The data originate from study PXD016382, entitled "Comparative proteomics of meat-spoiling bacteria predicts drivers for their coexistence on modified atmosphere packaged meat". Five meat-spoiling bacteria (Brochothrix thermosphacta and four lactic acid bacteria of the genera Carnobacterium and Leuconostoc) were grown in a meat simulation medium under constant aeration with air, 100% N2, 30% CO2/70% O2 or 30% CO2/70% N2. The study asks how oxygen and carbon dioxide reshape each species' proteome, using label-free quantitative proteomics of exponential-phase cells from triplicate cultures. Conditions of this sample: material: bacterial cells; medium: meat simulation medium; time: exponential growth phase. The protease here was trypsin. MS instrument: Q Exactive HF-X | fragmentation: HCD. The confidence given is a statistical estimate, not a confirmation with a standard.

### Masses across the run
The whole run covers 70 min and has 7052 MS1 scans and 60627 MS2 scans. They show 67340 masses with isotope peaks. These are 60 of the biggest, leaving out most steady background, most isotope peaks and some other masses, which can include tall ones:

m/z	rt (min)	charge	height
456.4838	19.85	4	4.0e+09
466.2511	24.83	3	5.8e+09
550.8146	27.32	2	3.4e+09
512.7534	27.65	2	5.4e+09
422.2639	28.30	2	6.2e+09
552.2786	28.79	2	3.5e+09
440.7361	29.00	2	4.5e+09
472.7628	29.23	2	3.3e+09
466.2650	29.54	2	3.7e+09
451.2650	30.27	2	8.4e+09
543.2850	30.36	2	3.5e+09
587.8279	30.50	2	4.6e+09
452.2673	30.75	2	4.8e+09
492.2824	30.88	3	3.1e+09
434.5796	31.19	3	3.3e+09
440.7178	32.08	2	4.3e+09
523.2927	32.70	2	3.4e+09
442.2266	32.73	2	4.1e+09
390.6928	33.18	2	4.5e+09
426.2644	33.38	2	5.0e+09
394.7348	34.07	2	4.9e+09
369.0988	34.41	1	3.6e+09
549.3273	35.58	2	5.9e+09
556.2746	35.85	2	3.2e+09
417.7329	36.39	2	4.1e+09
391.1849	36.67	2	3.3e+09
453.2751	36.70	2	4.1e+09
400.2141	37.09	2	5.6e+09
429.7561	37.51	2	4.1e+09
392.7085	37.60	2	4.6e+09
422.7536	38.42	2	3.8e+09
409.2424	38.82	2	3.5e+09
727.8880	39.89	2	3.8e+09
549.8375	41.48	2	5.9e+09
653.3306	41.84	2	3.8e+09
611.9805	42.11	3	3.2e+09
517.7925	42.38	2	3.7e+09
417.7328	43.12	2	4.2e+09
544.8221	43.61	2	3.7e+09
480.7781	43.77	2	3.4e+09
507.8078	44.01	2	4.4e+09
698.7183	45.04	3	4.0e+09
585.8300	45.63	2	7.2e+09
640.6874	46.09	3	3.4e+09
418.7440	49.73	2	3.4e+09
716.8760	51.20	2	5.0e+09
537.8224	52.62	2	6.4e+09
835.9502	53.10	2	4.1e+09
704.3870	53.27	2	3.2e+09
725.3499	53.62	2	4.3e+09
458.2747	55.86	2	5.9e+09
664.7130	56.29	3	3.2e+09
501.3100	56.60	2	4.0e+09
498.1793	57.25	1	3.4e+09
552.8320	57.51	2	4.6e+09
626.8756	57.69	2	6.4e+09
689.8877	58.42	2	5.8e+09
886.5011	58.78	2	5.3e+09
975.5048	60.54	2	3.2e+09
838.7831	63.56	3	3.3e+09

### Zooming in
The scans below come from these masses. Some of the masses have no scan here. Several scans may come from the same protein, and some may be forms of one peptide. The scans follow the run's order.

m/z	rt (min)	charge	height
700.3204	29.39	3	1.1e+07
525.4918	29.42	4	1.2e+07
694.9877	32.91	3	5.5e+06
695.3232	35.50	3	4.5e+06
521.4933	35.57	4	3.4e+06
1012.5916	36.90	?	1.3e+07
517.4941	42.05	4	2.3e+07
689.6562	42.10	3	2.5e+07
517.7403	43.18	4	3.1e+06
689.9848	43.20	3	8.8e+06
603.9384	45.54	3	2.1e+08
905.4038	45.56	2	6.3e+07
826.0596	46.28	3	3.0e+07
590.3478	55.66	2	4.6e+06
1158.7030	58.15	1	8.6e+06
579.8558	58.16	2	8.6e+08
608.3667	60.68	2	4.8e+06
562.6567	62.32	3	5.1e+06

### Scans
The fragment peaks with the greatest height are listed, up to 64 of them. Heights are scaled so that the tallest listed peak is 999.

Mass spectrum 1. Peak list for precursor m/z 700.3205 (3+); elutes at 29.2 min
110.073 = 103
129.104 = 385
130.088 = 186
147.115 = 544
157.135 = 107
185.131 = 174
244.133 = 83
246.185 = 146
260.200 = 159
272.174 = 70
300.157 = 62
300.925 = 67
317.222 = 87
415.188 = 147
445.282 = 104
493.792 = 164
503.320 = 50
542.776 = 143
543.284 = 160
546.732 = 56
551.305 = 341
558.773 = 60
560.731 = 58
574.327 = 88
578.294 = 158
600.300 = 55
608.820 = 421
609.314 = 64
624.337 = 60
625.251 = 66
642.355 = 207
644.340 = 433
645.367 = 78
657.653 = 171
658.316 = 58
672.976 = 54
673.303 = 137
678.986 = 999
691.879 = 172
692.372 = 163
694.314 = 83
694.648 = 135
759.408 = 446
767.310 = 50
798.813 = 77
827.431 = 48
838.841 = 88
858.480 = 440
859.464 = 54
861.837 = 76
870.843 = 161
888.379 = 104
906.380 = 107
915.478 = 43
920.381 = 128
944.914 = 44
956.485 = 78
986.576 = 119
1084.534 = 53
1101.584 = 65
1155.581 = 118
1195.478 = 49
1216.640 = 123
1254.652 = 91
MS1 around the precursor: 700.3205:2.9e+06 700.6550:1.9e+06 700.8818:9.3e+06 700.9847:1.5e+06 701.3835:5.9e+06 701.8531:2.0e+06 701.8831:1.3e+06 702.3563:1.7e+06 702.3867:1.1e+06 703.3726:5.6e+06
Peptide: TREGNDM[+15.9949]YHEM[+15.9949]AESGVLK (prob. 90%)
Fragment annotation:
110.073 = 103 <imm. H>
129.104 = 385 <y(1)-H2O>
130.088 = 186 <y(1)-NH3>
147.115 = 544 <y(1)>
157.135 = 107 <n/a>
185.131 = 174 <n/a>
244.133 = 83 <SGV internal>
246.185 = 146 <n/a>
260.200 = 159 <y(2)>
272.174 = 70 <n/a>
300.157 = 62 <n/a>
300.925 = 67 <n/a>
317.222 = 87 <n/a>
415.188 = 147 <n/a>
445.282 = 104 <n/a>
493.792 = 164 <n/a>
503.320 = 50 <y(5)>
542.776 = 143 <n/a>
543.284 = 160 <n/a>
546.732 = 56 <n/a>
551.305 = 341 <n/a>
558.773 = 60 <y(10)++>
560.731 = 58 <b(9)++>
574.327 = 88 <n/a>
578.294 = 158 <n/a>
600.300 = 55 <n/a>
608.820 = 421 <n/a>
609.314 = 64 <n/a>
624.337 = 60 <n/a>
625.251 = 66 <b(10)++>
642.355 = 207 <n/a>
644.340 = 433 <n/a>
645.367 = 78 <n/a>
657.653 = 171 <n/a>
658.316 = 58 <n/a>
672.976 = 54 <n/a>
673.303 = 137 <b(6)>
678.986 = 999 <parent-CH4SO+++>
691.879 = 172 <n/a>
692.372 = 163 <n/a>
694.314 = 83 <parent-H2O+++>
694.648 = 135 <parent-NH3+++>
759.408 = 446 <n/a>
767.310 = 50 <n/a>
798.813 = 77 <b(13)++>
827.431 = 48 <n/a>
838.841 = 88 <n/a>
858.480 = 440 <n/a>
859.464 = 54 <n/a>
861.837 = 76 <b(15)-H2O++>
870.843 = 161 <b(15)++>
888.379 = 104 <n/a>
906.380 = 107 <n/a>
915.478 = 43 <n/a>
920.381 = 128 <b(16)++>
944.914 = 44 <n/a>
956.485 = 78 <n/a>
986.576 = 119 <n/a>
1084.534 = 53 <n/a>
1101.584 = 65 <n/a>
1155.581 = 118 <n/a>
1195.478 = 49 <n/a>
1216.640 = 123 <n/a>
1254.652 = 91 <n/a>
Further peaks fit a co-eluting peptide: IADDKVNAEQAVK [z=2] - b(2) 185.131, y(2) 246.185, b(3) 300.157, y(3) 317.222, b(4) 415.188, y(4) 445.282, b(5) 543.284, y(5) 574.327, b(6) 642.355, y(6) 645.367, y(7) 759.408, b(8) 827.431, y(8) 858.480, y(9) 986.576, b(10) 1084.534, b(11) 1155.581, b(12) 1254.652

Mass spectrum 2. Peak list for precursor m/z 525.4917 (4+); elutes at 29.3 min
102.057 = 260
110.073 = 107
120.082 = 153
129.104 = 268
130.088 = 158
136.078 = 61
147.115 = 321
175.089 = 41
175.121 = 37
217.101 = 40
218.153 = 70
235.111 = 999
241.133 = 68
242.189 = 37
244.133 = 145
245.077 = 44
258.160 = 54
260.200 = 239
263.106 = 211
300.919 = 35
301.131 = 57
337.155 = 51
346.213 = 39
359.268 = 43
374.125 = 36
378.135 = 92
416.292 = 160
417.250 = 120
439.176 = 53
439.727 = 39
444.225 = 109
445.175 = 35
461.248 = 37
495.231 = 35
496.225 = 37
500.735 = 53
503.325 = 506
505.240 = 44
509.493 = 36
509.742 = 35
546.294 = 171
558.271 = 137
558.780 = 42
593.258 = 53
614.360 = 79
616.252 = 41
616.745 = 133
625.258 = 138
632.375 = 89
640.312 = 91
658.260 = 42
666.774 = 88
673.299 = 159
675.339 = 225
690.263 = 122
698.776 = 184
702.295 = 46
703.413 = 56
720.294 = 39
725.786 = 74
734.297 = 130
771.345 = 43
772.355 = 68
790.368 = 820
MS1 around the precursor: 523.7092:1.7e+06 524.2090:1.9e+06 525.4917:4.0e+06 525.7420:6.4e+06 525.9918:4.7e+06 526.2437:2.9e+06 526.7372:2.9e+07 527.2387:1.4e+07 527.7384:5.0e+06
Same neutral mass as scan 1, in a different charge state and at about the same time. Shared peaks include scan 1's b(6), b(10)++, y(1), y(2), y(5) and y(10)++.
Peptide: TREGNDM[+15.9949]YHEM[+15.9949]AESGVLK (prob. 99%)
Fragment annotation:
102.057 = 260 <imm. E>
110.073 = 107 <imm. H>
120.082 = 153 <n/a>
129.104 = 268 <y(1)-H2O>
130.088 = 158 <y(1)-NH3>
136.078 = 61 <imm. Y>
147.115 = 321 <y(1)>
175.089 = 41 <n/a>
175.121 = 37 <n/a>
217.101 = 40 <n/a>
218.153 = 70 <n/a>
235.111 = 999 <n/a>
241.133 = 68 <b(2)-NH3>
242.189 = 37 <y(2)-H2O>
244.133 = 145 <SGV internal>
245.077 = 44 <n/a>
258.160 = 54 <b(2)>
260.200 = 239 <y(2)>
263.106 = 211 <n/a>
300.919 = 35 <n/a>
301.131 = 57 <YH internal>
337.155 = 51 <b(6)++>
346.213 = 39 <n/a>
359.268 = 43 <y(3)>
374.125 = 36 <n/a>
378.135 = 92 <n/a>
416.292 = 160 <y(4)>
417.250 = 120 <n/a>
439.176 = 53 <n/a>
439.727 = 39 <n/a>
444.225 = 109 <b(4)>
445.175 = 35 <n/a>
461.248 = 37 <n/a>
495.231 = 35 <n/a>
496.225 = 37 <n/a>
500.735 = 53 <n/a>
503.325 = 506 <y(5)>
505.240 = 44 <n/a>
509.493 = 36 <parent-CH4SO++++>
509.742 = 35 <parent-CH4SO++++ 13C>
546.294 = 171 <n/a>
558.271 = 137 <b(5)>
558.780 = 42 <y(10)++>
593.258 = 53 <n/a>
614.360 = 79 <y(6)-H2O>
616.252 = 41 <b(10)-H2O++>
616.745 = 133 <b(10)-NH3++>
625.258 = 138 <b(10)++>
632.375 = 89 <y(6)>
640.312 = 91 <y(11)++>
658.260 = 42 <n/a>
666.774 = 88 <n/a>
673.299 = 159 <b(6)>
675.339 = 225 <n/a>
690.263 = 122 <b(11)-NH3++>
698.776 = 184 <b(11)++>
702.295 = 46 <n/a>
703.413 = 56 <y(7)>
720.294 = 39 <n/a>
725.786 = 74 <b(12)-NH3++>
734.297 = 130 <b(12)++>
771.345 = 43 <y(13)++>
772.355 = 68 <n/a>
790.368 = 820 <n/a>

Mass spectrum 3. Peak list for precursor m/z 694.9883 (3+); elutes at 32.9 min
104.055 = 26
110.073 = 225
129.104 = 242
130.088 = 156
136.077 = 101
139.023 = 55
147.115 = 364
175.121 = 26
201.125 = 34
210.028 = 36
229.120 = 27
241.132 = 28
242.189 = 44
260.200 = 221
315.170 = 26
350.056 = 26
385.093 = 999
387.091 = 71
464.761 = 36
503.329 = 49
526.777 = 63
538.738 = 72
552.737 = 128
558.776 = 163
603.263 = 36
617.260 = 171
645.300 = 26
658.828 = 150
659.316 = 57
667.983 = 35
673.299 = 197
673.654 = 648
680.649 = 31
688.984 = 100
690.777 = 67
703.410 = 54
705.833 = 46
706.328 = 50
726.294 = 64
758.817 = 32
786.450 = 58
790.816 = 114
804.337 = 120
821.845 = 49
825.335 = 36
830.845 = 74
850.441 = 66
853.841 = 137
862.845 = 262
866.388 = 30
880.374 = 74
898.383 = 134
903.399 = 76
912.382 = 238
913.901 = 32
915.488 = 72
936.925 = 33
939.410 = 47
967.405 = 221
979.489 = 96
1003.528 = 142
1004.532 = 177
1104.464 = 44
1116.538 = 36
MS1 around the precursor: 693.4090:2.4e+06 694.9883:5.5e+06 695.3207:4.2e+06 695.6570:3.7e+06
Relative to scan 2, the neutral mass is about 15.99 Da lighter. The peaks in common include scan 2's b(6), y(1), y(2), y(5), y(7) and y(10)++. Shifted by that mass, divided by the ion's charge: that scan's b(10)++ to 617.260, b(11)++ to 690.777, b(12)++ to 726.294.
Peptide: TREGNDMYHEM[+15.9949]AESGVLK (prob. 99%)
Fragment annotation:
104.055 = 26 <imm. M>
110.073 = 225 <imm. H>
129.104 = 242 <y(1)-H2O>
130.088 = 156 <y(1)-NH3>
136.077 = 101 <imm. Y>
139.023 = 55 <n/a>
147.115 = 364 <y(1)>
175.121 = 26 <n/a>
201.125 = 34 <n/a>
210.028 = 36 <n/a>
229.120 = 27 <n/a>
241.132 = 28 <b(2)-NH3>
242.189 = 44 <y(2)-H2O>
260.200 = 221 <y(2)>
315.170 = 26 <n/a>
350.056 = 26 <n/a>
385.093 = 999 <n/a>
387.091 = 71 <n/a>
464.761 = 36 <n/a>
503.329 = 49 <y(5)>
526.777 = 63 <y(10)-CH4SO++>
538.738 = 72 <n/a>
552.737 = 128 <b(9)++>
558.776 = 163 <y(10)++>
603.263 = 36 <n/a>
617.260 = 171 <b(10)++>
645.300 = 26 <a(6)>
658.828 = 150 <n/a>
659.316 = 57 <n/a>
667.983 = 35 <n/a>
673.299 = 197 <b(6)>
673.654 = 648 <parent-CH4SO+++>
680.649 = 31 <n/a>
688.984 = 100 <parent-H2O+++>
690.777 = 67 <b(11)++>
703.410 = 54 <y(7)>
705.833 = 46 <y(12)++>
706.328 = 50 <y(12)++ 13C>
726.294 = 64 <b(12)++>
758.817 = 32 <n/a>
786.450 = 58 <y(8)-CH4SO>
790.816 = 114 <b(13)++>
804.337 = 120 <b(7)>
821.845 = 49 <n/a>
825.335 = 36 <b(14)-H2O++>
830.845 = 74 <n/a>
850.441 = 66 <y(8)>
853.841 = 137 <b(15)-H2O++>
862.845 = 262 <b(15)++>
866.388 = 30 <n/a>
880.374 = 74 <n/a>
898.383 = 134 <n/a>
903.399 = 76 <n/a>
912.382 = 238 <b(16)++>
913.901 = 32 <n/a>
915.488 = 72 <y(9)-CH4SO>
936.925 = 33 <n/a>
939.410 = 47 <a(8)>
967.405 = 221 <b(8)>
979.489 = 96 <y(9)>
1003.528 = 142 <n/a>
1004.532 = 177 <n/a>
1104.464 = 44 <b(9)>
1116.538 = 36 <y(10)>

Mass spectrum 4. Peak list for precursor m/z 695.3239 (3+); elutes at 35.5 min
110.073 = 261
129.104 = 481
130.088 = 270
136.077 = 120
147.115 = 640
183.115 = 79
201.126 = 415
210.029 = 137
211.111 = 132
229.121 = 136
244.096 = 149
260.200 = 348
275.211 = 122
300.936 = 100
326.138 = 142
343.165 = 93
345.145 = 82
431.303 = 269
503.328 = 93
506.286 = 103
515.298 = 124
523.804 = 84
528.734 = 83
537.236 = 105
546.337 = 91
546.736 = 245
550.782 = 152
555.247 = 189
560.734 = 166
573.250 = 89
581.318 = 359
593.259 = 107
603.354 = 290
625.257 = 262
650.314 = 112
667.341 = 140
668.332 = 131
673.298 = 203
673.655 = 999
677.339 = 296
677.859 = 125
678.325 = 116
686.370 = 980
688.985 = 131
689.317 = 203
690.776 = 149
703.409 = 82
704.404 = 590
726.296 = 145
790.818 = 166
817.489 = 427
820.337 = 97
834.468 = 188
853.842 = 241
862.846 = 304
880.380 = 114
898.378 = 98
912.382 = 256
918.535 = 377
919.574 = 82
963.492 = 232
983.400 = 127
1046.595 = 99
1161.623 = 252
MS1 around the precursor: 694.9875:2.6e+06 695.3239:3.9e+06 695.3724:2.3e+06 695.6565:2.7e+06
Peptide: TREGNDM[+15.9949]YHEMAESGVLK picked at isotope +1 (prob. 99%)
Fragment annotation:
110.073 = 261 <imm. H>
129.104 = 481 <y(1)-H2O>
130.088 = 270 <y(1)-NH3>
136.077 = 120 <imm. Y>
147.115 = 640 <y(1)>
183.115 = 79 <n/a>
201.126 = 415 <n/a>
210.029 = 137 <n/a>
211.111 = 132 <n/a>
229.121 = 136 <n/a>
244.096 = 149 <n/a>
260.200 = 348 <y(2)>
275.211 = 122 <n/a>
300.936 = 100 <n/a>
326.138 = 142 <n/a>
343.165 = 93 <n/a>
345.145 = 82 <AESG internal>
431.303 = 269 <n/a>
503.328 = 93 <y(5)>
506.286 = 103 <n/a>
515.298 = 124 <n/a>
523.804 = 84 <n/a>
528.734 = 83 <n/a>
537.236 = 105 <n/a>
546.337 = 91 <n/a>
546.736 = 245 <n/a>
550.782 = 152 <y(10)++>
555.247 = 189 <n/a>
560.734 = 166 <b(9)++>
573.250 = 89 <n/a>
581.318 = 359 <n/a>
593.259 = 107 <n/a>
603.354 = 290 <n/a>
625.257 = 262 <b(10)++>
650.314 = 112 <n/a>
667.341 = 140 <n/a>
668.332 = 131 <n/a>
673.298 = 203 <b(6)>
673.655 = 999 <parent-CH4SO+++>
677.339 = 296 <n/a>
677.859 = 125 <n/a>
678.325 = 116 <n/a>
686.370 = 980 <n/a>
688.985 = 131 <parent-H2O+++>
689.317 = 203 <parent-NH3+++>
690.776 = 149 <b(11)++>
703.409 = 82 <y(7)>
704.404 = 590 <n/a>
726.296 = 145 <b(12)++>
790.818 = 166 <b(13)++>
817.489 = 427 <n/a>
820.337 = 97 <b(7)>
834.468 = 188 <n/a>
853.842 = 241 <b(15)-H2O++>
862.846 = 304 <b(15)++>
880.380 = 114 <n/a>
898.378 = 98 <n/a>
912.382 = 256 <b(16)++>
918.535 = 377 <n/a>
919.574 = 82 <n/a>
963.492 = 232 <y(9)>
983.400 = 127 <b(8)>
1046.595 = 99 <n/a>
1161.623 = 252 <n/a>

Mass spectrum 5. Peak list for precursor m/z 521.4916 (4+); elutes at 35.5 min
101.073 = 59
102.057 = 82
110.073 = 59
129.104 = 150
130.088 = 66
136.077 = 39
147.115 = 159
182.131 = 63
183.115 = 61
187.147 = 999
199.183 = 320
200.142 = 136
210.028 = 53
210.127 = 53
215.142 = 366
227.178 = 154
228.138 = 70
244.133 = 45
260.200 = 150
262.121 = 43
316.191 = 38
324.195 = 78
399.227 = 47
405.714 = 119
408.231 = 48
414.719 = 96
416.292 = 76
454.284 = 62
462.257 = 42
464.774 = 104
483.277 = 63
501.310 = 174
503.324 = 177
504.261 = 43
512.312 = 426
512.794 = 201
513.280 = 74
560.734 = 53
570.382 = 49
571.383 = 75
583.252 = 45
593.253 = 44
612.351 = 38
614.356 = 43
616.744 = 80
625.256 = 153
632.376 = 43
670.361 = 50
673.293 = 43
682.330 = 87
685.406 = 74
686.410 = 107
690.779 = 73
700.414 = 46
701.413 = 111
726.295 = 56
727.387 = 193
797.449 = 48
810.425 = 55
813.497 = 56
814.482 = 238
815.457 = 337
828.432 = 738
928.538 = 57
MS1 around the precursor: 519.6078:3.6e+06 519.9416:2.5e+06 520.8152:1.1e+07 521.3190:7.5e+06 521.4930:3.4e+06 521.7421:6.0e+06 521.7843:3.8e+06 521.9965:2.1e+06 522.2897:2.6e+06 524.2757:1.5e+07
Same neutral mass as scan 3, at another charge, but 3 min later. A modification may sit on another residue here, which would move the fragments between the two sites. Recurring here: scan 3's b(6), b(11)++, b(12)++, y(1), y(2) and y(5).
Peptide: TREGNDM[+15.9949]YHEMAESGVLK (prob. 98%)
Fragment annotation:
101.073 = 59 <n/a>
102.057 = 82 <imm. E>
110.073 = 59 <imm. H>
129.104 = 150 <y(1)-H2O>
130.088 = 66 <y(1)-NH3>
136.077 = 39 <imm. Y>
147.115 = 159 <y(1)>
182.131 = 63 <n/a>
183.115 = 61 <n/a>
187.147 = 999 <n/a>
199.183 = 320 <n/a>
200.142 = 136 <n/a>
210.028 = 53 <n/a>
210.127 = 53 <n/a>
215.142 = 366 <n/a>
227.178 = 154 <n/a>
228.138 = 70 <n/a>
244.133 = 45 <n/a>
260.200 = 150 <y(2)>
262.121 = 43 <n/a>
316.191 = 38 <n/a>
324.195 = 78 <n/a>
399.227 = 47 <n/a>
405.714 = 119 <n/a>
408.231 = 48 <n/a>
414.719 = 96 <n/a>
416.292 = 76 <y(4)>
454.284 = 62 <n/a>
462.257 = 42 <n/a>
464.774 = 104 <n/a>
483.277 = 63 <n/a>
501.310 = 174 <n/a>
503.324 = 177 <y(5)>
504.261 = 43 <n/a>
512.312 = 426 <n/a>
512.794 = 201 <n/a>
513.280 = 74 <n/a>
560.734 = 53 <b(9)++>
570.382 = 49 <n/a>
571.383 = 75 <n/a>
583.252 = 45 <n/a>
593.253 = 44 <n/a>
612.351 = 38 <n/a>
614.356 = 43 <y(6)-H2O>
616.744 = 80 <b(10)-NH3++>
625.256 = 153 <b(10)++>
632.376 = 43 <y(6)>
670.361 = 50 <n/a>
673.293 = 43 <b(6)>
682.330 = 87 <n/a>
685.406 = 74 <n/a>
686.410 = 107 <n/a>
690.779 = 73 <b(11)++>
700.414 = 46 <n/a>
701.413 = 111 <n/a>
726.295 = 56 <b(12)++>
727.387 = 193 <n/a>
797.449 = 48 <n/a>
810.425 = 55 <n/a>
813.497 = 56 <n/a>
814.482 = 238 <n/a>
815.457 = 337 <n/a>
828.432 = 738 <n/a>
928.538 = 57 <n/a>

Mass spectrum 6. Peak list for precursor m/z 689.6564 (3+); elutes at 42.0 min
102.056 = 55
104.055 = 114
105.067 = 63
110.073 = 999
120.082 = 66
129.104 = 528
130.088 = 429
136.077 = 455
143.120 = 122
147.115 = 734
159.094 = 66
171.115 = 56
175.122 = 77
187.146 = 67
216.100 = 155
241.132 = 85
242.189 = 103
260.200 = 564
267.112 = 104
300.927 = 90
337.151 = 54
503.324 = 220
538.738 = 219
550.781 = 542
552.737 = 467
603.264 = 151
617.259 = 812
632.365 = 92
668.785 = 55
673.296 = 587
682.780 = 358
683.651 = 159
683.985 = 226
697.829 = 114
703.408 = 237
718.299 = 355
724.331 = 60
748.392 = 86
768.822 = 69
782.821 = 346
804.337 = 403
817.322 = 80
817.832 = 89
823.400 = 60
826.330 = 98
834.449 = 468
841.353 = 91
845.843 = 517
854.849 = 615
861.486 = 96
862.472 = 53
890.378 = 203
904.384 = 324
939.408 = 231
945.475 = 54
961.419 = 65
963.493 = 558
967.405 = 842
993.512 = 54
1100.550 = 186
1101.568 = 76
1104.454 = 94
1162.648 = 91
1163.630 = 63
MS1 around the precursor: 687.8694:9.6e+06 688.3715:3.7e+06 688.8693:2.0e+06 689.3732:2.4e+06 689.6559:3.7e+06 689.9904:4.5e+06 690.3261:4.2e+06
Compared with scan 5, this peptide measures about 15.99 Da lighter. Shared peaks include scan 5's b(6), y(1), y(2), y(5) and y(6). Shifted by that mass, divided by the ion's charge: scan 5's b(9)++ to 552.737, b(10)++ to 617.259, b(11)++ to 682.780, b(12)++ to 718.299.
Peptide: TREGNDMYHEMAESGVLK (prob. 99%)
Fragment annotation:
102.056 = 55 <imm. E>
104.055 = 114 <imm. M>
105.067 = 63 <n/a>
110.073 = 999 <imm. H>
120.082 = 66 <n/a>
129.104 = 528 <y(1)-H2O>
130.088 = 429 <y(1)-NH3>
136.077 = 455 <imm. Y>
143.120 = 122 <n/a>
147.115 = 734 <y(1)>
159.094 = 66 <n/a>
171.115 = 56 <n/a>
175.122 = 77 <n/a>
187.146 = 67 <n/a>
216.100 = 155 <n/a>
241.132 = 85 <b(2)-NH3>
242.189 = 103 <y(2)-H2O>
260.200 = 564 <y(2)>
267.112 = 104 <HE internal>
300.927 = 90 <n/a>
337.151 = 54 <b(6)++>
503.324 = 220 <y(5)>
538.738 = 219 <n/a>
550.781 = 542 <y(10)++>
552.737 = 467 <b(9)++>
603.264 = 151 <n/a>
617.259 = 812 <b(10)++>
632.365 = 92 <y(6)>
668.785 = 55 <n/a>
673.296 = 587 <b(6)>
682.780 = 358 <b(11)++>
683.651 = 159 <parent-H2O+++>
683.985 = 226 <parent-NH3+++>
697.829 = 114 <y(12)++>
703.408 = 237 <y(7)>
718.299 = 355 <b(12)++>
724.331 = 60 <n/a>
748.392 = 86 <n/a>
768.822 = 69 <n/a>
782.821 = 346 <b(13)++>
804.337 = 403 <b(7)>
817.322 = 80 <n/a>
817.832 = 89 <n/a>
823.400 = 60 <n/a>
826.330 = 98 <b(14)++>
834.449 = 468 <y(8)>
841.353 = 91 <n/a>
845.843 = 517 <b(15)-H2O++>
854.849 = 615 <b(15)++>
861.486 = 96 <n/a>
862.472 = 53 <n/a>
890.378 = 203 <n/a>
904.384 = 324 <b(16)++>
939.408 = 231 <a(8)>
945.475 = 54 <y(9)-H2O>
961.419 = 65 <n/a>
963.493 = 558 <y(9)>
967.405 = 842 <b(8)>
993.512 = 54 <n/a>
1100.550 = 186 <y(10)>
1101.568 = 76 <n/a>
1104.454 = 94 <n/a>
1162.648 = 91 <n/a>
1163.630 = 63 <n/a>

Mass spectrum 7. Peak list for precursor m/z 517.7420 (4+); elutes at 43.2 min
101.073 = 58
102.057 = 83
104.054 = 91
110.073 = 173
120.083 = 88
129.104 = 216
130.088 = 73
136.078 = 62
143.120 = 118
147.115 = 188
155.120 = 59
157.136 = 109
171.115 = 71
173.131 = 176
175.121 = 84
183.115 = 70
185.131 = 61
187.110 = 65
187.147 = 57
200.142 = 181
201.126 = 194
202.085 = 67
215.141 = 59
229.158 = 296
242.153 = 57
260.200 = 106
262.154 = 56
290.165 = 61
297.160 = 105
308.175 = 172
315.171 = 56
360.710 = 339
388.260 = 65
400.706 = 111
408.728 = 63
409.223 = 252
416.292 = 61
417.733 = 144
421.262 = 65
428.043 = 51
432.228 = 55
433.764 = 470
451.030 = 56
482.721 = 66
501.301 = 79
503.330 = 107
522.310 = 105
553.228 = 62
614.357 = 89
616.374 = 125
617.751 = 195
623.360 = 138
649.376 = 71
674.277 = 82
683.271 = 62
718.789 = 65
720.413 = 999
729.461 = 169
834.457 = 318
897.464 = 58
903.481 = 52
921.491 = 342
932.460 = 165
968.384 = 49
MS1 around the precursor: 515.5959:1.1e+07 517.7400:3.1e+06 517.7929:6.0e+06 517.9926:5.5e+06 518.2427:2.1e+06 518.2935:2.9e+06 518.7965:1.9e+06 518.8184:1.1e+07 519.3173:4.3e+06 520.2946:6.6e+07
Compared with scan 6, this peptide measures about 0.99 Da heavier. The peaks in common include scan 6's y(1), y(2), y(5) and y(8). Shifted by that mass, divided by the ion's charge: scan 6's b(6) to 674.277, b(8) to 968.384, b(9)++ to 553.228, b(10)++ to 617.751, b(11)++ to 683.271.
Peptide: TREGN[+0.9840]DMYHEMAESGVLK (prob. 95%)
Fragment annotation:
101.073 = 58 <n/a>
102.057 = 83 <imm. E>
104.054 = 91 <imm. M>
110.073 = 173 <imm. H>
120.083 = 88 <n/a>
129.104 = 216 <y(1)-H2O>
130.088 = 73 <y(1)-NH3>
136.078 = 62 <imm. Y>
143.120 = 118 <n/a>
147.115 = 188 <y(1)>
155.120 = 59 <n/a>
157.136 = 109 <n/a>
171.115 = 71 <n/a>
173.131 = 176 <n/a>
175.121 = 84 <n/a>
183.115 = 70 <n/a>
185.131 = 61 <n/a>
187.110 = 65 <n/a>
187.147 = 57 <n/a>
200.142 = 181 <n/a>
201.126 = 194 <n/a>
202.085 = 67 <n/a>
215.141 = 59 <n/a>
229.158 = 296 <n/a>
242.153 = 57 <n/a>
260.200 = 106 <y(2)>
262.154 = 56 <n/a>
290.165 = 61 <n/a>
297.160 = 105 <n/a>
308.175 = 172 <y(6)-NH3++>
315.171 = 56 <n/a>
360.710 = 339 <n/a>
388.260 = 65 <n/a>
400.706 = 111 <n/a>
408.728 = 63 <y(8)-H2O++>
409.223 = 252 <n/a>
416.292 = 61 <y(4)>
417.733 = 144 <y(8)++>
421.262 = 65 <n/a>
428.043 = 51 <n/a>
432.228 = 55 <n/a>
433.764 = 470 <n/a>
451.030 = 56 <n/a>
482.721 = 66 <n/a>
501.301 = 79 <n/a>
503.330 = 107 <y(5)>
522.310 = 105 <n/a>
553.228 = 62 <b(9)++>
614.357 = 89 <y(6)-H2O>
616.374 = 125 <n/a>
617.751 = 195 <b(10)++>
623.360 = 138 <n/a>
649.376 = 71 <n/a>
674.277 = 82 <b(6)>
683.271 = 62 <b(11)++>
718.789 = 65 <b(12)++>
720.413 = 999 <n/a>
729.461 = 169 <n/a>
834.457 = 318 <y(8)>
897.464 = 58 <n/a>
903.481 = 52 <n/a>
921.491 = 342 <n/a>
932.460 = 165 <n/a>
968.384 = 49 <b(8)>

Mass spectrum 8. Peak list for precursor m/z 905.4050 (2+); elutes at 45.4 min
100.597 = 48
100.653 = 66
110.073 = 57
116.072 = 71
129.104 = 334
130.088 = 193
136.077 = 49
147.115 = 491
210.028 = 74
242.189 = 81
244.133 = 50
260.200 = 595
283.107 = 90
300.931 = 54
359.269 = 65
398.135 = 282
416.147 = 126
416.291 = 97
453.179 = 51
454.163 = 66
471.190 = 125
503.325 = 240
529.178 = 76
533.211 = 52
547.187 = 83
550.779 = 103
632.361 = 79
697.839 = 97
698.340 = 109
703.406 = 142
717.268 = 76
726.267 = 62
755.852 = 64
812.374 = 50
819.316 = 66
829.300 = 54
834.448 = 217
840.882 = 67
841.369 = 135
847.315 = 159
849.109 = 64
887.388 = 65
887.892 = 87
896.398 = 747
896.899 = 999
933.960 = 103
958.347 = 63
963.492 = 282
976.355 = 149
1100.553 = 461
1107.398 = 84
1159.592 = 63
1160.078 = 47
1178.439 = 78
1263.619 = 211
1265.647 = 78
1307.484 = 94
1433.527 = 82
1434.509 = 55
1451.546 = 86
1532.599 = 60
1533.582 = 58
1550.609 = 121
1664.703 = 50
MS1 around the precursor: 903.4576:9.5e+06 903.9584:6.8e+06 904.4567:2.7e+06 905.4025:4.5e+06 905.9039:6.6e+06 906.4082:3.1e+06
Against scan 6, this peptide measures about 257.15 Da lighter. Recurring here: that scan's y(2), y(5), y(7), y(8), y(9), y(10), y(10)++ and y(12)++. Shifted by that mass, divided by the ion's charge: that scan's b(6) to 416.147 (b(4) here), b(7) to 547.187 (b(5) here), b(15)++ to 726.267 (b(13)++ here).
Peptide: EGNDMYHEMAESGVLK (prob. 99%)
Fragment annotation:
100.597 = 48 <n/a>
100.653 = 66 <n/a>
110.073 = 57 <imm. H>
116.072 = 71 <n/a>
129.104 = 334 <y(1)-H2O>
130.088 = 193 <y(1)-NH3>
136.077 = 49 <imm. Y>
147.115 = 491 <y(1)>
210.028 = 74 <n/a>
242.189 = 81 <y(2)-H2O>
244.133 = 50 <SGV internal>
260.200 = 595 <y(2)>
283.107 = 90 <b(3)-H2O>
300.931 = 54 <n/a>
359.269 = 65 <y(3)>
398.135 = 282 <b(4)-H2O>
416.147 = 126 <b(4)>
416.291 = 97 <y(4)>
453.179 = 51 <n/a>
454.163 = 66 <n/a>
471.190 = 125 <n/a>
503.325 = 240 <y(5)>
529.178 = 76 <b(5)-H2O>
533.211 = 52 <n/a>
547.187 = 83 <b(5)>
550.779 = 103 <y(10)++>
632.361 = 79 <n/a>
697.839 = 97 <y(12)++>
698.340 = 109 <y(12)++ 13C>
703.406 = 142 <y(7)>
717.268 = 76 <b(13)-H2O++>
726.267 = 62 <b(13)++>
755.852 = 64 <n/a>
812.374 = 50 <y(14)++>
819.316 = 66 <a(7)>
829.300 = 54 <b(7)-H2O>
834.448 = 217 <y(8)>
840.882 = 67 <y(15)++>
841.369 = 135 <n/a>
847.315 = 159 <b(7)>
849.109 = 64 <n/a>
887.388 = 65 <n/a>
887.892 = 87 <n/a>
896.398 = 747 <parent-H2O++>
896.899 = 999 <parent-H2O++ 13C>
933.960 = 103 <n/a>
958.347 = 63 <b(8)-H2O>
963.492 = 282 <y(9)>
976.355 = 149 <b(8)>
1100.553 = 461 <y(10)>
1107.398 = 84 <b(9)>
1159.592 = 63 <n/a>
1160.078 = 47 <n/a>
1178.439 = 78 <b(10)>
1263.619 = 211 <y(11)>
1265.647 = 78 <n/a>
1307.484 = 94 <b(11)>
1433.527 = 82 <b(13)-H2O>
1434.509 = 55 <b(13)-NH3>
1451.546 = 86 <b(13)>
1532.599 = 60 <b(14)-H2O>
1533.582 = 58 <b(14)-NH3>
1550.609 = 121 <b(14)>
1664.703 = 50 <n/a>

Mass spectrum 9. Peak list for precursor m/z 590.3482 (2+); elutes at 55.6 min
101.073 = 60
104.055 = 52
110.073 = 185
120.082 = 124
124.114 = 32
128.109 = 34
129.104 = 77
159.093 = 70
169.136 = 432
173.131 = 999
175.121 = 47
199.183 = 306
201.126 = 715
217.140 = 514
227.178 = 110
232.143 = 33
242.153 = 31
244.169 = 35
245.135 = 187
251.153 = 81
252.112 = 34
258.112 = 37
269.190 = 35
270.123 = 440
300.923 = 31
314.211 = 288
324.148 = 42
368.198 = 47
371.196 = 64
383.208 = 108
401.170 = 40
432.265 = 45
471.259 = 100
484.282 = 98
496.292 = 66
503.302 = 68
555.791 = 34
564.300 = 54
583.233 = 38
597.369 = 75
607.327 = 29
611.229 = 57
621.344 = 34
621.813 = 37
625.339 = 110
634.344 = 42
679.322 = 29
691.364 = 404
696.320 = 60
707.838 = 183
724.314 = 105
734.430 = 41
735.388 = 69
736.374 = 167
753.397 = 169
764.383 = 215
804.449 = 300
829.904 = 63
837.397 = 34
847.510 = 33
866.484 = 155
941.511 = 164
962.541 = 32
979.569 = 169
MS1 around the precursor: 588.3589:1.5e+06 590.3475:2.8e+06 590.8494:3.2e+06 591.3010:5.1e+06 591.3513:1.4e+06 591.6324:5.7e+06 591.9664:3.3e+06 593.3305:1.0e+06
Peptide: TVLIQELIHN (prob. 99%)
Fragment annotation:
101.073 = 60 <imm. Q>
104.055 = 52 <n/a>
110.073 = 185 <imm. H>
120.082 = 124 <n/a>
124.114 = 32 <n/a>
128.109 = 34 <n/a>
129.104 = 77 <n/a>
159.093 = 70 <n/a>
169.136 = 432 <n/a>
173.131 = 999 <a(2)>
175.121 = 47 <n/a>
199.183 = 306 <LI-CO internal>
201.126 = 715 <b(2)>
217.140 = 514 <n/a>
227.178 = 110 <LI internal>
232.143 = 33 <n/a>
242.153 = 31 <IQ internal>
244.169 = 35 <n/a>
245.135 = 187 <n/a>
251.153 = 81 <IH internal>
252.112 = 34 <y(2)-H2O>
258.112 = 37 <QE internal>
269.190 = 35 <n/a>
270.123 = 440 <y(2)>
300.923 = 31 <n/a>
314.211 = 288 <b(3)>
324.148 = 42 <n/a>
368.198 = 47 <y(6)-H2O++>
371.196 = 64 <IQE internal>
383.208 = 108 <y(3)>
401.170 = 40 <n/a>
432.265 = 45 <n/a>
471.259 = 100 <n/a>
484.282 = 98 <LIQE internal>
496.292 = 66 <y(4)>
503.302 = 68 <n/a>
555.791 = 34 <n/a>
564.300 = 54 <n/a>
583.233 = 38 <n/a>
597.369 = 75 <n/a>
607.327 = 29 <y(5)-H2O>
611.229 = 57 <n/a>
621.344 = 34 <n/a>
621.813 = 37 <n/a>
625.339 = 110 <y(5)>
634.344 = 42 <n/a>
679.322 = 29 <n/a>
691.364 = 404 <n/a>
696.320 = 60 <n/a>
707.838 = 183 <n/a>
724.314 = 105 <n/a>
734.430 = 41 <n/a>
735.388 = 69 <y(6)-H2O>
736.374 = 167 <y(6)-NH3>
753.397 = 169 <y(6)>
764.383 = 215 <n/a>
804.449 = 300 <n/a>
829.904 = 63 <n/a>
837.397 = 34 <n/a>
847.510 = 33 <n/a>
866.484 = 155 <y(7)>
941.511 = 164 <n/a>
962.541 = 32 <y(8)-NH3>
979.569 = 169 <y(8)>

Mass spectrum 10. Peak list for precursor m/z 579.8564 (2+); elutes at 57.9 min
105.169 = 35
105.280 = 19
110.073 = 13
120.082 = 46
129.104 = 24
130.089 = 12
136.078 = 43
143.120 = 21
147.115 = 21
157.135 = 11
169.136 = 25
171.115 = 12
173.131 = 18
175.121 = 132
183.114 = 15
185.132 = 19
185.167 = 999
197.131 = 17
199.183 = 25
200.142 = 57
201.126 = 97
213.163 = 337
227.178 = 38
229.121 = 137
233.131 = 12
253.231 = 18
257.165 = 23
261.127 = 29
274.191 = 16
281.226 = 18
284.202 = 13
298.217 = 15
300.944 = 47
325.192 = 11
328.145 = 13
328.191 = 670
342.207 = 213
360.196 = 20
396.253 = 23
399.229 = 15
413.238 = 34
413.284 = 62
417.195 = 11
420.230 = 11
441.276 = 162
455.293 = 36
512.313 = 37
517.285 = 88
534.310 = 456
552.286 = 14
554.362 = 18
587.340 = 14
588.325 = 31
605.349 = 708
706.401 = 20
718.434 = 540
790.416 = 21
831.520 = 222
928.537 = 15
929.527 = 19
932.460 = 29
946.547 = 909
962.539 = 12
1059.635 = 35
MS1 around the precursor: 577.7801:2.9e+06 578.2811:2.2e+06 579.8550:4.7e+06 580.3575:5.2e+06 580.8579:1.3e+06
Peptide: VIDLLAPYVR (prob. 99%)
Fragment annotation:
105.169 = 35 <n/a>
105.280 = 19 <n/a>
110.073 = 13 <n/a>
120.082 = 46 <n/a>
129.104 = 24 <n/a>
130.089 = 12 <n/a>
136.078 = 43 <imm. Y>
143.120 = 21 <n/a>
147.115 = 21 <n/a>
157.135 = 11 <LA-CO internal>
169.136 = 25 <n/a>
171.115 = 12 <n/a>
173.131 = 18 <n/a>
175.121 = 132 <y(1)>
183.114 = 15 <n/a>
185.132 = 19 <LA internal>
185.167 = 999 <a(2)>
197.131 = 17 <n/a>
199.183 = 25 <LL-CO internal>
200.142 = 57 <n/a>
201.126 = 97 <ID-CO internal>
213.163 = 337 <b(2)>
227.178 = 38 <LL internal>
229.121 = 137 <ID internal>
233.131 = 12 <PY-CO internal>
253.231 = 18 <n/a>
257.165 = 23 <y(2)-NH3>
261.127 = 29 <PY internal>
274.191 = 16 <y(2)>
281.226 = 18 <n/a>
284.202 = 13 <n/a>
298.217 = 15 <LLA internal>
300.944 = 47 <n/a>
325.192 = 11 <n/a>
328.145 = 13 <n/a>
328.191 = 670 <b(3)>
342.207 = 213 <IDL internal>
360.196 = 20 <PYV internal>
396.253 = 23 <n/a>
399.229 = 15 <n/a>
413.238 = 34 <n/a>
413.284 = 62 <a(4)>
417.195 = 11 <n/a>
420.230 = 11 <y(3)-NH3>
441.276 = 162 <b(4)>
455.293 = 36 <IDLL internal>
512.313 = 37 <n/a>
517.285 = 88 <y(4)-NH3>
534.310 = 456 <y(4)>
552.286 = 14 <n/a>
554.362 = 18 <b(5)>
587.340 = 14 <n/a>
588.325 = 31 <y(5)-NH3>
605.349 = 708 <y(5)>
706.401 = 20 <n/a>
718.434 = 540 <y(6)>
790.416 = 21 <n/a>
831.520 = 222 <y(7)>
928.537 = 15 <y(8)-H2O>
929.527 = 19 <y(8)-NH3>
932.460 = 29 <n/a>
946.547 = 909 <y(8)>
962.539 = 12 <n/a>
1059.635 = 35 <y(9)>

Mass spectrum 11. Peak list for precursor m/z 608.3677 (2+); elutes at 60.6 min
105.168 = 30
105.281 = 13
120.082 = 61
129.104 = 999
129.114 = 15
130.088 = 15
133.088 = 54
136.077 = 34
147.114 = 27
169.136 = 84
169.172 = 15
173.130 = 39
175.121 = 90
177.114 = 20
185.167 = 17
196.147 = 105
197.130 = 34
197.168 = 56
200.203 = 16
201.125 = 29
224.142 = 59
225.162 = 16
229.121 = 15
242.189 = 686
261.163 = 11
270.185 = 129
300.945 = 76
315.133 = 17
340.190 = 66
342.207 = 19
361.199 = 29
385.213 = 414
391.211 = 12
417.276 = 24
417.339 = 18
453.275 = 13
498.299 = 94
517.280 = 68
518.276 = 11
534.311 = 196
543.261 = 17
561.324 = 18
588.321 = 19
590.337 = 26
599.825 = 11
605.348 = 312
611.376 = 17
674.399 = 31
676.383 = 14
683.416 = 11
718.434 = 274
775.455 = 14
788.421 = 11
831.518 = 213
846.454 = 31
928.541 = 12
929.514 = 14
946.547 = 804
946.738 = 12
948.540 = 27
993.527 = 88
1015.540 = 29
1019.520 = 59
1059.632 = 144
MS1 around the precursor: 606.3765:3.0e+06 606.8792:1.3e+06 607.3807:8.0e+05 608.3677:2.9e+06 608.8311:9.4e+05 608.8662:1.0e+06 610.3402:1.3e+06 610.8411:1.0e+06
Relative to scan 10, this peptide measures about 57.02 Da heavier. Shared peaks include that scan's y(1), y(4), y(5), y(6), y(7), y(8) and y(9). Moved by the same mass: scan 10's b(2) to 270.185, b(3) to 385.213, b(4) to 498.299.
Peptide: [+57.0215]-VIDLLAPYVR (prob. 80%); or other (prob. 20%)
Fragment annotation:
105.168 = 30 <n/a>
105.281 = 13 <n/a>
120.082 = 61 <n/a>
129.104 = 999 <a(1)>
129.114 = 15 <imm. R>
130.088 = 15 <n/a>
133.088 = 54 <n/a>
136.077 = 34 <imm. Y>
147.114 = 27 <n/a>
169.136 = 84 <n/a>
169.172 = 15 <n/a>
173.130 = 39 <n/a>
175.121 = 90 <y(1)>
177.114 = 20 <n/a>
185.167 = 17 <n/a>
196.147 = 105 <n/a>
197.130 = 34 <n/a>
197.168 = 56 <n/a>
200.203 = 16 <n/a>
201.125 = 29 <ID-CO internal>
224.142 = 59 <n/a>
225.162 = 16 <n/a>
229.121 = 15 <ID internal>
242.189 = 686 <a(2)>
261.163 = 11 <n/a>
270.185 = 129 <b(2)>
300.945 = 76 <n/a>
315.133 = 17 <n/a>
340.190 = 66 <n/a>
342.207 = 19 <IDL internal>
361.199 = 29 <n/a>
385.213 = 414 <b(3)>
391.211 = 12 <n/a>
417.276 = 24 <n/a>
417.339 = 18 <n/a>
453.275 = 13 <n/a>
498.299 = 94 <b(4)>
517.280 = 68 <y(4)-NH3>
518.276 = 11 <n/a>
534.311 = 196 <y(4)>
543.261 = 17 <n/a>
561.324 = 18 <n/a>
588.321 = 19 <y(5)-NH3>
590.337 = 26 <n/a>
599.825 = 11 <n/a>
605.348 = 312 <y(5)>
611.376 = 17 <n/a>
674.399 = 31 <n/a>
676.383 = 14 <n/a>
683.416 = 11 <n/a>
718.434 = 274 <y(6)>
775.455 = 14 <n/a>
788.421 = 11 <n/a>
831.518 = 213 <y(7)>
846.454 = 31 <n/a>
928.541 = 12 <y(8)-H2O>
929.514 = 14 <y(8)-NH3>
946.547 = 804 <y(8)>
946.738 = 12 <n/a>
948.540 = 27 <n/a>
993.527 = 88 <n/a>
1015.540 = 29 <n/a>
1019.520 = 59 <n/a>
1059.632 = 144 <y(9)>

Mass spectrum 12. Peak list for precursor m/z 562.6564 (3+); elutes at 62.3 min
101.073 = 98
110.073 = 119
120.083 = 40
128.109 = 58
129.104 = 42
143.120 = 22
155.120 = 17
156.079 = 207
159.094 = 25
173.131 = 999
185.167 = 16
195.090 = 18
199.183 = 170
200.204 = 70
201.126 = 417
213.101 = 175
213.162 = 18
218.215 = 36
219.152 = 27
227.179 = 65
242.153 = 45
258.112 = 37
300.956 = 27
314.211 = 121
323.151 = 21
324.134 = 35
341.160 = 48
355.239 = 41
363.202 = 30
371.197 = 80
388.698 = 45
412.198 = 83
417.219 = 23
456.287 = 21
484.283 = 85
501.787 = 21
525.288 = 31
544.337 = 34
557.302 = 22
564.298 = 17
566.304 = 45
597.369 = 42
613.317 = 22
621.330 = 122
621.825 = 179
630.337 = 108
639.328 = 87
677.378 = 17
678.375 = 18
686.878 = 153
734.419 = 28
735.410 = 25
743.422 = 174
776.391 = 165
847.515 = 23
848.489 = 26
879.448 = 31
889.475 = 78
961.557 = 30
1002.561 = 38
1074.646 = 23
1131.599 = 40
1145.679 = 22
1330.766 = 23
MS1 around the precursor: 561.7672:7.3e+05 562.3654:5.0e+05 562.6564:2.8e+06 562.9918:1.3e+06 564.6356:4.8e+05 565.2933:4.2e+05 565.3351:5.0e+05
Against scan 9, this peptide measures about 506.27 Da heavier. Recurring here: scan 9's b(2) and b(3). Moved by the same mass: that scan's y(2) to 776.391 (y(7) here), y(3) to 889.475 (y(8) here), y(4) to 1002.561 (y(9) here), y(5) to 1131.599 (y(10) here).
Peptide: TVLIQELIHNIAQGH (prob. 99%)
Fragment annotation:
101.073 = 98 <imm. Q>
110.073 = 119 <imm. H>
120.083 = 40 <n/a>
128.109 = 58 <n/a>
129.104 = 42 <n/a>
143.120 = 22 <n/a>
155.120 = 17 <n/a>
156.079 = 207 <y(1)>
159.094 = 25 <n/a>
173.131 = 999 <a(2)>
185.167 = 16 <VL-CO internal>
195.090 = 18 <y(2)-H2O>
199.183 = 170 <LI-CO internal>
200.204 = 70 <n/a>
201.126 = 417 <b(2)>
213.101 = 175 <y(2)>
213.162 = 18 <VL internal>
218.215 = 36 <n/a>
219.152 = 27 <n/a>
227.179 = 65 <LI internal>
242.153 = 45 <IQ internal>
258.112 = 37 <QE internal>
300.956 = 27 <n/a>
314.211 = 121 <b(3)>
323.151 = 21 <y(3)-H2O>
324.134 = 35 <y(3)-NH3>
341.160 = 48 <y(3)>
355.239 = 41 <LIQ internal>
363.202 = 30 <n/a>
371.197 = 80 <IQE internal>
388.698 = 45 <y(7)++>
412.198 = 83 <y(4)>
417.219 = 23 <n/a>
456.287 = 21 <n/a>
484.283 = 85 <LIQE internal>
501.787 = 21 <y(9)++>
525.288 = 31 <y(5)>
544.337 = 34 <n/a>
557.302 = 22 <y(10)-H2O++>
564.298 = 17 <n/a>
566.304 = 45 <y(10)++>
597.369 = 42 <n/a>
613.317 = 22 <n/a>
621.330 = 122 <y(11)-H2O++>
621.825 = 179 <y(11)-NH3++>
630.337 = 108 <y(11)++>
639.328 = 87 <y(6)>
677.378 = 17 <n/a>
678.375 = 18 <n/a>
686.878 = 153 <y(12)++>
734.419 = 28 <y(13)-H2O++>
735.410 = 25 <n/a>
743.422 = 174 <y(13)++>
776.391 = 165 <y(7)>
847.515 = 23 <n/a>
848.489 = 26 <n/a>
879.448 = 31 <n/a>
889.475 = 78 <y(8)>
961.557 = 30 <n/a>
1002.561 = 38 <y(9)>
1074.646 = 23 <n/a>
1131.599 = 40 <y(10)>
1145.679 = 22 <n/a>
1330.766 = 23 <n/a>

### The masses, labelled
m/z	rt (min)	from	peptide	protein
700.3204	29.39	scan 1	TREGNDM[+15.9949]YHEM[+15.9949]AESGVLK	atpD
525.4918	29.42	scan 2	TREGNDM[+15.9949]YHEM[+15.9949]AESGVLK	atpD
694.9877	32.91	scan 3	TREGNDMYHEM[+15.9949]AESGVLK	atpD
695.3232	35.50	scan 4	TREGNDM[+15.9949]YHEMAESGVLK picked at isotope +1	atpD
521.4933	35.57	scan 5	TREGNDM[+15.9949]YHEMAESGVLK	atpD
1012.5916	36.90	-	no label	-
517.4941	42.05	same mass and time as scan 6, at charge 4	TREGNDMYHEMAESGVLK	atpD
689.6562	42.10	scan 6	TREGNDMYHEMAESGVLK	atpD
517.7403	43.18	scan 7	TREGN[+0.9840]DMYHEMAESGVLK	atpD
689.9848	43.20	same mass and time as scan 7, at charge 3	TREGN[+0.9840]DMYHEMAESGVLK	atpD
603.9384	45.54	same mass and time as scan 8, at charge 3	EGNDMYHEMAESGVLK	atpD
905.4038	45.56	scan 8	EGNDMYHEMAESGVLK	atpD
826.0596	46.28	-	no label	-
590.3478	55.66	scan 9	TVLIQELIHN	atpD
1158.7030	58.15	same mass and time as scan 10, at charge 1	VIDLLAPYVR	atpD
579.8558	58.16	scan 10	VIDLLAPYVR	atpD
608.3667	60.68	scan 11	[+57.0215]-VIDLLAPYVR (uncertain)	atpD, if the peptide is right
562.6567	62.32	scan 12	TVLIQELIHNIAQGH	atpD

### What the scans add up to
- Scans 1, 2, 3, 4, 5, 6, 7, 8, 9, 10 and 12: 5 peptides of ATP synthase subunit beta (atpD, A0AB35FWI9). These scans cover residues 136-145, 160-174 and 187-204 of its 466 residues. Scan 11 may belong here too.